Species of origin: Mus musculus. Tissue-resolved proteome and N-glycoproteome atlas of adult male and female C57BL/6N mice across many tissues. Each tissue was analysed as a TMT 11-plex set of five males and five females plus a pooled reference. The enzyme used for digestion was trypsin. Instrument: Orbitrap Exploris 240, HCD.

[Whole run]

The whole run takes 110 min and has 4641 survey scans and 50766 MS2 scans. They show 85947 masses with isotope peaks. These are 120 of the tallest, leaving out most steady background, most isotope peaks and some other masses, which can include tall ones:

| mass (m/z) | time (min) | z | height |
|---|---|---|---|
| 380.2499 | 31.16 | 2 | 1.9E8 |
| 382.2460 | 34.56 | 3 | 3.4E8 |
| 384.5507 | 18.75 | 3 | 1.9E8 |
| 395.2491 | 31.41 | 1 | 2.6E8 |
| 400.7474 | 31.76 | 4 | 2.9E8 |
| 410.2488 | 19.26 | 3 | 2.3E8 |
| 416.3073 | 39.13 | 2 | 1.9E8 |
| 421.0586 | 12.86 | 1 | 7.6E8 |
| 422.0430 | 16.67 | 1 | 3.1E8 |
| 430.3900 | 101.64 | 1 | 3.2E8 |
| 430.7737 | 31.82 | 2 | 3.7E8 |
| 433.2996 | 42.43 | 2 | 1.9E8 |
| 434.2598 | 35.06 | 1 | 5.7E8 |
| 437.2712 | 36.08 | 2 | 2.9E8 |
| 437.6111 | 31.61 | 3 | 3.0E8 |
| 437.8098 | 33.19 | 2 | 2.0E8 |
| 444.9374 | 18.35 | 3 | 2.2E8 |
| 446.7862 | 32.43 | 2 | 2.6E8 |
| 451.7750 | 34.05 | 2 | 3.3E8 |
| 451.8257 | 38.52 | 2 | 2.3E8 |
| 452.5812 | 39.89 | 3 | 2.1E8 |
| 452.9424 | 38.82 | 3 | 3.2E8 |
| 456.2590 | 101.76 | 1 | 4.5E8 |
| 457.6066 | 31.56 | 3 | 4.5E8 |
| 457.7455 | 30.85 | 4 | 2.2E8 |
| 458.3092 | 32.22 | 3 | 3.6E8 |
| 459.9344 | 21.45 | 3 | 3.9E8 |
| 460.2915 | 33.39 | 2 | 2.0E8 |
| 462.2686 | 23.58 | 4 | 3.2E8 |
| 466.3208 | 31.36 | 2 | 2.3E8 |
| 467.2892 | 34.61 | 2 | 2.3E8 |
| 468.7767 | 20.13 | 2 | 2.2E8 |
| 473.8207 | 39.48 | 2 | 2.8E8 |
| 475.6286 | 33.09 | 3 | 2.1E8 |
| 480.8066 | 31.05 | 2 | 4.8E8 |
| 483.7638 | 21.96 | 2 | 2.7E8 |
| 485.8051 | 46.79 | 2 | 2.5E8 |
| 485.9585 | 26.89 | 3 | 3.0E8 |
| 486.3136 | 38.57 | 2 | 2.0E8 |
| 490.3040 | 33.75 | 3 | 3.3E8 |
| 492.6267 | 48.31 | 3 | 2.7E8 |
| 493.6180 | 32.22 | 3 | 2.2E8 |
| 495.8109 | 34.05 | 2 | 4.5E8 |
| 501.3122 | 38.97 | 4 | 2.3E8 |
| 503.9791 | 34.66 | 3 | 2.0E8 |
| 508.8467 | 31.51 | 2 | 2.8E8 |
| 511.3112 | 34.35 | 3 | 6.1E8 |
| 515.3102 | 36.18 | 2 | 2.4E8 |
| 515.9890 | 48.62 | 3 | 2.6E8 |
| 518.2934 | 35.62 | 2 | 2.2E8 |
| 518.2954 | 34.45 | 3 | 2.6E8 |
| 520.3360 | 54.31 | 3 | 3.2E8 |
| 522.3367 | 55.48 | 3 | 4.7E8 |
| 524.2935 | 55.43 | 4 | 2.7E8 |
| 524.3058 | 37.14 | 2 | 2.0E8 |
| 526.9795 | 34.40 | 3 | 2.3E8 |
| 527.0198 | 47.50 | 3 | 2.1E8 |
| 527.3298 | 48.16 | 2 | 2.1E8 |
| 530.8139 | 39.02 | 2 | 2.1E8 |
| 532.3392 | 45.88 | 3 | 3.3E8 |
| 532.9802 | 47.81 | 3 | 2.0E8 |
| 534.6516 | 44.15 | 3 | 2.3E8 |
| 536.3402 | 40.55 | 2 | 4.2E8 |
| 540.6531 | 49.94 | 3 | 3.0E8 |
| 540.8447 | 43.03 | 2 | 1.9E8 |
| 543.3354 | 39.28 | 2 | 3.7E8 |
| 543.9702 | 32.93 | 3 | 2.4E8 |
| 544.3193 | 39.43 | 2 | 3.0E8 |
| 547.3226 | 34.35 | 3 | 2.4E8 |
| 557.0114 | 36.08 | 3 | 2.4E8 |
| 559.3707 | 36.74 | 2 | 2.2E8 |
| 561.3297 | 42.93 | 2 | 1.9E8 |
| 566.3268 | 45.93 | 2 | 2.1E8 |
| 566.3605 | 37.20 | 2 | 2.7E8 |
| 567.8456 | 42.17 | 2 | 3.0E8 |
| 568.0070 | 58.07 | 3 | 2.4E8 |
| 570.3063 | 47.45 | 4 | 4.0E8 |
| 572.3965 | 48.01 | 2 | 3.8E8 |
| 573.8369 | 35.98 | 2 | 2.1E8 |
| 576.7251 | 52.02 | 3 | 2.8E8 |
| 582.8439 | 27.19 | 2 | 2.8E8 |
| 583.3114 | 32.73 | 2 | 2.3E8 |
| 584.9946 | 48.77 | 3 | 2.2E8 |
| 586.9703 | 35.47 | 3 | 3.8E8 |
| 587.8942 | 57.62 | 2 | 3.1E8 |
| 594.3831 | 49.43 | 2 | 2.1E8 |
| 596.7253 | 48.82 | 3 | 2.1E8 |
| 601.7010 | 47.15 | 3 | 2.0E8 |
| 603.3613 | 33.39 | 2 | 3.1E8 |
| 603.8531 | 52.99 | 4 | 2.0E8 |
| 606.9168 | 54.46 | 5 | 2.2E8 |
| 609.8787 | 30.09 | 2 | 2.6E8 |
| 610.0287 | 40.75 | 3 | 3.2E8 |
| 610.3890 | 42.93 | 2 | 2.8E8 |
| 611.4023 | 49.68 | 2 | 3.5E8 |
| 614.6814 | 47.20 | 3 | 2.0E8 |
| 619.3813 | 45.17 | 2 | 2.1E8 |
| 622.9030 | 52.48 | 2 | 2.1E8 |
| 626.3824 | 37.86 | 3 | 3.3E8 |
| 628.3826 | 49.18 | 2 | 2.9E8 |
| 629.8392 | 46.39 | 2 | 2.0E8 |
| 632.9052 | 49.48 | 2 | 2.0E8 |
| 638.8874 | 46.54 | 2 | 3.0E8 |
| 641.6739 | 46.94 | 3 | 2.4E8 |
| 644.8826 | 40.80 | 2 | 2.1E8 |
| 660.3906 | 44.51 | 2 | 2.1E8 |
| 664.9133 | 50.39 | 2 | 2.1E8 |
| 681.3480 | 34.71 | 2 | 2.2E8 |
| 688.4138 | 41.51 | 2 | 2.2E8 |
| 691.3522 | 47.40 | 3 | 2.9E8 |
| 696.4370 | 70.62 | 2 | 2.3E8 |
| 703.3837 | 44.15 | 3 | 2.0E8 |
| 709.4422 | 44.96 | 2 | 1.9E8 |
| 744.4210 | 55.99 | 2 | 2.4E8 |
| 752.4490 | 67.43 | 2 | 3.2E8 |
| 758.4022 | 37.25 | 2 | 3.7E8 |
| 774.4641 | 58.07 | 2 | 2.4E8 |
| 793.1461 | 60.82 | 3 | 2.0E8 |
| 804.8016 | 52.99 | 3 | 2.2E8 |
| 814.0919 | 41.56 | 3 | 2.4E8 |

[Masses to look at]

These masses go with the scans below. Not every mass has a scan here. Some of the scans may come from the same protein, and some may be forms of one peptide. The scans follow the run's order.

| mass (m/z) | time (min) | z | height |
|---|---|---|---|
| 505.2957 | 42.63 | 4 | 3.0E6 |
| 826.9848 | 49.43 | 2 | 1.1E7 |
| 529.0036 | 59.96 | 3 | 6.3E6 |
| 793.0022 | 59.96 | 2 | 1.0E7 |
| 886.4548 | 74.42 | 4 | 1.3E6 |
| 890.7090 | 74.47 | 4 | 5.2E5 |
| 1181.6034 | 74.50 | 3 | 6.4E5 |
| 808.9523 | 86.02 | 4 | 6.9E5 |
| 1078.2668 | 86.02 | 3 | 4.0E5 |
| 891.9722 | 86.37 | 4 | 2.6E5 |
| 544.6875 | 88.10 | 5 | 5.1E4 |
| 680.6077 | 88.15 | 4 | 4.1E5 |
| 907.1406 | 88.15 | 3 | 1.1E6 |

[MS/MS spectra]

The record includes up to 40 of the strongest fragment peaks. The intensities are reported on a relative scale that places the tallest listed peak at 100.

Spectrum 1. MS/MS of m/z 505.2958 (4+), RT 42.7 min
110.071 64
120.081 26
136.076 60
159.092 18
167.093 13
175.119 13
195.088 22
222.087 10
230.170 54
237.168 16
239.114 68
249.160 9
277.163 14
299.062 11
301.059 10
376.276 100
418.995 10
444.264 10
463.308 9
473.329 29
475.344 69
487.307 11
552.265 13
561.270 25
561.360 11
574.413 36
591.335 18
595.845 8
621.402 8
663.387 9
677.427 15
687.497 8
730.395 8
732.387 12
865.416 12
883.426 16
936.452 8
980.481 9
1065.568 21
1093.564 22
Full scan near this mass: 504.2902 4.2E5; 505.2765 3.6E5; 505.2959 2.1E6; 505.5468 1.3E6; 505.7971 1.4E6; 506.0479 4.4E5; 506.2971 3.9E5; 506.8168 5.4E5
Candidates, best first:
  THPGNRDLETPIIVVK(tmt) | 90%
Protein: Villin-1 (Vil1, Q62468)
Fragment ions: H immonium 110.071, tag ion 230.170, b(2) 239.114, y(1) 376.276, y(2) 475.344, b(10)-H2O^2 552.265, b(10)^2 561.270, y(3) 574.413, y(4) 687.497

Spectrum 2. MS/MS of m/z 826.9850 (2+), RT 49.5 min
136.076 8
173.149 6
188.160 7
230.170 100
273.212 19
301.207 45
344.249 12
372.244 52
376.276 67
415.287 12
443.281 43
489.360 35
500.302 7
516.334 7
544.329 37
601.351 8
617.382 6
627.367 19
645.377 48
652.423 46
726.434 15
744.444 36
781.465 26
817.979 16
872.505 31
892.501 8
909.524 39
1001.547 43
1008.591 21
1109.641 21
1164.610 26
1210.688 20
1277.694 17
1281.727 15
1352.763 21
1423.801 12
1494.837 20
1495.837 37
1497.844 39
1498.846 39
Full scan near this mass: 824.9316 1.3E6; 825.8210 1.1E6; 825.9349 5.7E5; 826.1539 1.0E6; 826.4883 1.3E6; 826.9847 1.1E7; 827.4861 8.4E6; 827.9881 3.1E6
Candidates, best first:
  (tmt)-AAATTVQEYLK(tmt) | 99%
Protein: Villin-1 (Vil1, Q62468)
Fragment ions: Y immonium 136.076, tag ion 230.170, a(1) 273.212, b(1) 301.207, a(2) 344.249, b(2) 372.244, y(1) 376.276, a(3) 415.287, b(3) 443.281, y(2) 489.360, a(4) 516.334, b(4) 544.329, a(5) 617.382, b(5)-H2O 627.367, b(5) 645.377, y(3) 652.423, b(6)-H2O 726.434, b(6) 744.444, y(4) 781.465, p-H2O^2 817.979, b(7) 872.505, y(5)-NH3 892.501, y(5) 909.524, b(8) 1001.547, y(6) 1008.591, y(7) 1109.641, b(9) 1164.610, y(8) 1210.688, b(10) 1277.694, y(9) 1281.727, y(10) 1352.763

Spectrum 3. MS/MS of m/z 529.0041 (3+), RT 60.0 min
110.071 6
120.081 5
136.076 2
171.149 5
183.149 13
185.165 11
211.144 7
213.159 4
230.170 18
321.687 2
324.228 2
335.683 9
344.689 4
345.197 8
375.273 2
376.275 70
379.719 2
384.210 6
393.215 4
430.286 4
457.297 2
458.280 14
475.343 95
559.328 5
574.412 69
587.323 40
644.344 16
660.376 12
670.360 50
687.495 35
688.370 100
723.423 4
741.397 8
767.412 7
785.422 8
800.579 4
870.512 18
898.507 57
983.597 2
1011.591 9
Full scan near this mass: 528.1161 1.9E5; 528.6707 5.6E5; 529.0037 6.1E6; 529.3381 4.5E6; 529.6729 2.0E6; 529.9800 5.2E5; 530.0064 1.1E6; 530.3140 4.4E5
Compared with scan 1, this peptide measures about 433.16 Da lighter. Recurring here: that scan's y(1), y(2), y(3) and y(4).
Candidates, best first:
  (tmt)-DLETPIIVVK(tmt) | 99%
Protein: Villin-1 (Vil1, Q62468)
Fragment ions: PI-CO internal 183.149, IV-CO internal 185.165, PI internal 211.144, IV internal 213.159, tag ion 230.170, PII internal 324.228, b(1) 345.197, y(1) 376.275, a(2) 430.286, b(2) 458.280, y(2) 475.343, a(3) 559.328, y(3) 574.412, b(3) 587.323, a(4) 660.376, b(4)-H2O 670.360, y(4) 687.495, b(4) 688.370, b(5)-H2O 767.412, b(5) 785.422, y(5) 800.579, a(6) 870.512, b(6) 898.507, a(7) 983.597, b(7) 1011.591

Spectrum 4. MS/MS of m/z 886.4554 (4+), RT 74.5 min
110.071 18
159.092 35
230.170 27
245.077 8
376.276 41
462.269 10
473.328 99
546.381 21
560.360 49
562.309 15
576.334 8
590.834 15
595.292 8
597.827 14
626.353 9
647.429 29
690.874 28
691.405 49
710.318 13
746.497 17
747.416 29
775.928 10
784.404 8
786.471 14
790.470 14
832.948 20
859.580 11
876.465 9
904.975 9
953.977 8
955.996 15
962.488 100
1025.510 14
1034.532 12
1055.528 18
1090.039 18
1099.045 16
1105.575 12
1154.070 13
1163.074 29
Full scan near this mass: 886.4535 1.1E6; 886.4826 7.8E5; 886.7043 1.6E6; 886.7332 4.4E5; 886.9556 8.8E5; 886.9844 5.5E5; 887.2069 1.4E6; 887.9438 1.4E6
Candidates, best first:
  (tmt)-SYDDLK(tmt)AELGNSGDWSQIADEVMSPK(tmt) | 99%
Protein: Villin-1 (Vil1, Q62468)
Fragment ions: W immonium 159.092, tag ion 230.170, DE internal 245.077, y(1) 376.276, y(2) 473.328, y(3) 560.360, b(6)^2 590.834, b(3) 595.292, b(7)^2 626.353, b(8)^2 690.874, y(4) 691.405, b(4) 710.318, b(9)^2 747.416, b(10)^2 775.928, y(5) 790.470, b(11)^2 832.948, b(12)^2 876.465, b(13)^2 904.975, b(14)-NH3^2 953.977, b(14)^2 962.488, y(7) 1034.532, b(15)^2 1055.528, b(16)-H2O^2 1090.039, b(16)^2 1099.045, y(8) 1105.575, b(17)-H2O^2 1154.070, b(17)^2 1163.074

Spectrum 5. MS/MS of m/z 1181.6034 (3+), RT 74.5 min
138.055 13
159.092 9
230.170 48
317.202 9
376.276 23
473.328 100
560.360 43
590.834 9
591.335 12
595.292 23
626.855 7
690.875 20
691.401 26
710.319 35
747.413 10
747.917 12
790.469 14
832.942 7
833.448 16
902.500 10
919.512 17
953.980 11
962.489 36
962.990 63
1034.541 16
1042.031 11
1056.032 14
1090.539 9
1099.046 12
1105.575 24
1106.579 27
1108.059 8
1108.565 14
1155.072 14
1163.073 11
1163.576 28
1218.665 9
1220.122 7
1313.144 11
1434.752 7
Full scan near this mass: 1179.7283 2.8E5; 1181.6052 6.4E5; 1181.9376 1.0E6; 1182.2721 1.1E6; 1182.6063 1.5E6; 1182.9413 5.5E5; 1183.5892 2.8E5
Same neutral mass as scan 4, at another charge and at about the same time. Shared peaks include scan 4's b(17)^2, y(1), y(2), y(3), y(4), y(5), y(7) and y(8).
Candidates, best first:
  (tmt)-SYDDLK(tmt)AELGNSGDWSQIADEVMSPK(tmt) | 99%
Protein: Villin-1 (Vil1, Q62468)
Fragment ions: W immonium 159.092, tag ion 230.170, b(1) 317.202, y(1) 376.276, y(2) 473.328, y(3) 560.360, b(6)^2 590.834, b(6)^2+i 591.335, b(3) 595.292, b(8)^2 690.875, y(4) 691.401, b(4) 710.319, b(9)^2 747.413, b(9)^2+i 747.917, y(5) 790.469, b(11)^2 832.942, y(6) 919.512, b(14)-NH3^2 953.980, b(14)^2 962.489, b(14)^2+i 962.990, y(7) 1034.541, b(16)-NH3^2 1090.539, b(16)^2 1099.046, y(8) 1105.575, y(8)+i 1106.579, b(17)^2 1163.073, b(17)^2+i 1163.576, y(9) 1218.665

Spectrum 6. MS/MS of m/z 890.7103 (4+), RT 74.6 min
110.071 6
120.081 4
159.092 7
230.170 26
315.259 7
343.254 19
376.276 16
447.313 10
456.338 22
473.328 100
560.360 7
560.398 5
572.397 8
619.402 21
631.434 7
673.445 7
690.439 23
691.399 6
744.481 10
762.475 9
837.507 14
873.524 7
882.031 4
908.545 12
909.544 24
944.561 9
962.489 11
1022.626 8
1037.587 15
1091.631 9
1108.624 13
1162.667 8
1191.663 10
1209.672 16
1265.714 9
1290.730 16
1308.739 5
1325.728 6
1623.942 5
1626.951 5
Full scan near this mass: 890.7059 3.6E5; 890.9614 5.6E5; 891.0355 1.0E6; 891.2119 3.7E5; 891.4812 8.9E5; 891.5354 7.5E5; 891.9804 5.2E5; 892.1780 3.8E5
Candidates, best first:
  (tmt)-SYDDLK(tmt)AELGNSGDWSQIADEVM(ox)SPK(tmt) at M+1 | 55%
Protein: Villin-1 (Vil1, Q62468), if the peptide is right
Fragment ions: W immonium 159.092, tag ion 230.170, y(1) 376.276, y(2) 473.328, y(3) 560.360, b(14)^2 962.489, b(6)-H2O 1162.667

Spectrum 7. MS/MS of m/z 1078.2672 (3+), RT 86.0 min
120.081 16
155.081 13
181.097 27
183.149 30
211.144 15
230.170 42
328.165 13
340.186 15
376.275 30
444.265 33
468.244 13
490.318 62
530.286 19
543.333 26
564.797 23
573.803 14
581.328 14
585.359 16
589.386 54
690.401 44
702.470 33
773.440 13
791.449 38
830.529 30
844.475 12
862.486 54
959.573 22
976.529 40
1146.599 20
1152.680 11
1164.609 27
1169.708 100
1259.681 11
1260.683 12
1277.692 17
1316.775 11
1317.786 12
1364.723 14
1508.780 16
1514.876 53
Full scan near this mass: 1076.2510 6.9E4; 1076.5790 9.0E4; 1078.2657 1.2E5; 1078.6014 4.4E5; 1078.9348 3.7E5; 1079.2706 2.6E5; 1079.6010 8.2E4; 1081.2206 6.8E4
Candidates, best first:
  (tmt)-VDVFTANTSLSSGPLPTFPLEQLVNK(tmt) | 99%
Protein: Villin-1 (Vil1, Q62468)
Fragment ions: F immonium 120.081, GP internal 155.081, PL-CO internal 183.149, PL internal 211.144, tag ion 230.170, PLE internal 340.186, y(1) 376.275, b(2) 444.265, PLEQ internal 468.244, y(2) 490.318, b(3) 543.333, PLEQL internal 581.328, y(8)^2 585.359, y(3) 589.386, b(4) 690.401, y(4) 702.470, b(5)-H2O 773.440, b(5) 791.449, y(5) 830.529, b(6)-H2O 844.475, b(6) 862.486, y(6) 959.573, b(7) 976.529, b(9)-H2O 1146.599, y(8)-NH3 1152.680, b(9) 1164.609, y(8) 1169.708, b(10)-H2O 1259.681, b(10)-H2O+i 1260.683, b(10) 1277.692, y(9) 1316.775, y(9)+i 1317.786, b(11) 1364.723, b(13) 1508.780, y(11) 1514.876

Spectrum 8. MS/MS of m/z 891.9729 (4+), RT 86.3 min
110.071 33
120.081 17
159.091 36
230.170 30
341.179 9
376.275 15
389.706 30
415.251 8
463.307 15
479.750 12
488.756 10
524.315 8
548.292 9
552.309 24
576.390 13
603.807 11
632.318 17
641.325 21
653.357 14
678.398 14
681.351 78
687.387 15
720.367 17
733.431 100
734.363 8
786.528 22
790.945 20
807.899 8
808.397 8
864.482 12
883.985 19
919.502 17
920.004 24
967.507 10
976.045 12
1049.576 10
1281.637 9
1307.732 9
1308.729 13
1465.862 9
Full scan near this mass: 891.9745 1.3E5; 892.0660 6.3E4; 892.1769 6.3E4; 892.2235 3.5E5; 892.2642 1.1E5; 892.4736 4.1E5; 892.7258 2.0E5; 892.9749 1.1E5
Candidates, best first:
  (tmt)-QGHEPPTFTGWFLAWDPFK(tmt)WSNTK(tmt) | 99%
Protein: Villin-1 (Vil1, Q62468)
Fragment ions: H immonium 110.071, F immonium 120.081, W immonium 159.091, tag ion 230.170, b(4)^2 341.179, y(1) 376.275, b(5)^2 389.706, b(2) 415.251, b(7)-H2O^2 479.750, b(7)^2 488.756, a(3) 524.315, b(3) 552.309, b(9)-H2O^2 603.807, b(10)-H2O^2 632.318, b(10)^2 641.325, a(4) 653.357, y(4) 678.398, b(4) 681.351, y(8)^2 733.431, b(11)^2 734.363, y(9)^2 790.945, b(12)^2 807.899, b(12)^2+i 808.397, y(5) 864.482, y(10)^2 883.985, y(11)^2 919.502, y(11)^2+i 920.004, y(12)^2 976.045, y(13)^2 1049.576, b(10) 1281.637, y(8) 1465.862

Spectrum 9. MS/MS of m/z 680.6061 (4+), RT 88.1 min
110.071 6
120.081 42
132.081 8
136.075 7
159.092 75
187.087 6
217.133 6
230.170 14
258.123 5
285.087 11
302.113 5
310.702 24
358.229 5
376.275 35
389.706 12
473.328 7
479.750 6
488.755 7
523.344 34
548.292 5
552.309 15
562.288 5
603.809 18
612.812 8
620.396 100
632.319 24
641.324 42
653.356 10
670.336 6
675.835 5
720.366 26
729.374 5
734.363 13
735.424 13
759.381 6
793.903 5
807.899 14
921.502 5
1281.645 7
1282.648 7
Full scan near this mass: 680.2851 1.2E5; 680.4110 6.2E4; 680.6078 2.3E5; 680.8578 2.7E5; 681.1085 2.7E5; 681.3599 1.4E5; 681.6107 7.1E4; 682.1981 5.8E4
Compared with scan 8, the neutral mass is about 845.47 Da lighter. The peaks in common include that scan's b(3), b(5)^2, b(7)^2, b(10), b(10)^2, b(11)^2, b(12)^2 and y(1). Shifted by that mass, divided by the ion's charge: scan 8's y(8) to 620.396 (y(3) here), y(8)^2 to 310.702 (y(3)^2 here).
Candidates, best first:
  (tmt)-QGHEPPTFTGWFLAWDPFK(tmt) | 99%
Protein: Villin-1 (Vil1, Q62468)
Fragment ions: H immonium 110.071, F immonium 120.081, W immonium 159.092, tag ion 230.170, AW internal 258.123, WD internal 302.113, y(3)^2 310.702, b(1) 358.229, y(1) 376.275, b(5)^2 389.706, b(7)-H2O^2 479.750, b(7)^2 488.755, y(2) 523.344, b(3) 552.309, b(8)^2 562.288, b(9)-H2O^2 603.809, b(9)^2 612.812, y(3) 620.396, b(10)-H2O^2 632.319, b(10)^2 641.324, b(11)^2 734.363, y(4) 735.424, b(12)^2 807.899, y(5) 921.502, b(10) 1281.645, b(10)+i 1282.648

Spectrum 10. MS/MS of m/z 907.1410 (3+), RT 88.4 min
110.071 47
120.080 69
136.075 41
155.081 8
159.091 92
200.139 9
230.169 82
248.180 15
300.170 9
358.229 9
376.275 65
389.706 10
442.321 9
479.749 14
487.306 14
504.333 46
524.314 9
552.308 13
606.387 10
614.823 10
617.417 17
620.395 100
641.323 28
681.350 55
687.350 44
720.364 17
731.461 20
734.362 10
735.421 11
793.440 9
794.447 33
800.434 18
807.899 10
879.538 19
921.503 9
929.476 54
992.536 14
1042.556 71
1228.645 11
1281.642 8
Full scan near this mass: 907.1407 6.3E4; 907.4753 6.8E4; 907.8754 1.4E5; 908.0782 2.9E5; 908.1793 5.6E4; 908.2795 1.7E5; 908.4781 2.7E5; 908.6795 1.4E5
Same neutral mass as scan 9, in a different charge state and at about the same time. Shared peaks include that scan's b(10), b(10)^2, b(11)^2, b(12)^2, y(1), y(3), y(4) and y(5).
Candidates, best first:
  (tmt)-QGHEPPTFTGWFLAWDPFK(tmt) | 99%
Protein: Villin-1 (Vil1, Q62468)
Fragment ions: H immonium 110.071, F immonium 120.080, W immonium 159.091, tag ion 230.169, b(1) 358.229, y(1) 376.275, b(5)^2 389.706, b(7)-H2O^2 479.749, a(3) 524.314, b(3) 552.308, y(3) 620.395, b(10)^2 641.323, b(4) 681.350, b(11)^2 734.362, y(4) 735.421, b(12)^2 807.899, y(5) 921.503, y(6) 992.536, b(10) 1281.642
Likely interfering peptide: (tmt)-NVEDIELWLYEVEGHLASDDYGK(tmt)DLTNVQNLQK(tmt) (5+), giving y(2) 504.333, y(3) 617.417, b(4) 687.350, y(4) 731.461, b(5) 800.434, b(6) 929.476, b(7) 1042.556, b(8) 1228.645

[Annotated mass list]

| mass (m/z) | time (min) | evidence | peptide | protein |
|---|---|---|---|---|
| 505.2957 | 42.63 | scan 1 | THPGNRDLETPIIVVK(tmt) | Vil1 |
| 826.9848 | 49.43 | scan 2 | (tmt)-AAATTVQEYLK(tmt) | Vil1 |
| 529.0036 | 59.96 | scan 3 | (tmt)-DLETPIIVVK(tmt) | Vil1 |
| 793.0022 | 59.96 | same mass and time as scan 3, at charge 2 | (tmt)-DLETPIIVVK(tmt) | Vil1 |
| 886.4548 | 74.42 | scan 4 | (tmt)-SYDDLK(tmt)AELGNSGDWSQIADEVMSPK(tmt) | Vil1 |
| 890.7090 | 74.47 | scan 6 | (tmt)-SYDDLK(tmt)AELGNSGDWSQIADEVM(ox)SPK(tmt) at M+1 (uncertain) | Vil1, if the peptide is right |
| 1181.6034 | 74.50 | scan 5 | (tmt)-SYDDLK(tmt)AELGNSGDWSQIADEVMSPK(tmt) | Vil1 |
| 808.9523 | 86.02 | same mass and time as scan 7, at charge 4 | (tmt)-VDVFTANTSLSSGPLPTFPLEQLVNK(tmt) | Vil1 |
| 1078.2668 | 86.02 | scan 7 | (tmt)-VDVFTANTSLSSGPLPTFPLEQLVNK(tmt) | Vil1 |
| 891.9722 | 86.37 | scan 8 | (tmt)-QGHEPPTFTGWFLAWDPFK(tmt)WSNTK(tmt) | Vil1 |
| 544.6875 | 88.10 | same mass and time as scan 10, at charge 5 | (tmt)-QGHEPPTFTGWFLAWDPFK(tmt) | Vil1 |
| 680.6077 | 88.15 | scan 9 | (tmt)-QGHEPPTFTGWFLAWDPFK(tmt) | Vil1 |
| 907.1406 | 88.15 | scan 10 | (tmt)-QGHEPPTFTGWFLAWDPFK(tmt) | Vil1 |

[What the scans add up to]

- Scans 1, 2, 3, 4, 5, 7, 8, 9 and 10: 7 peptides of Villin-1 (Vil1, Q62468). These scans cover residues 673-775 of its 827 residues. Scan 6 may belong here too.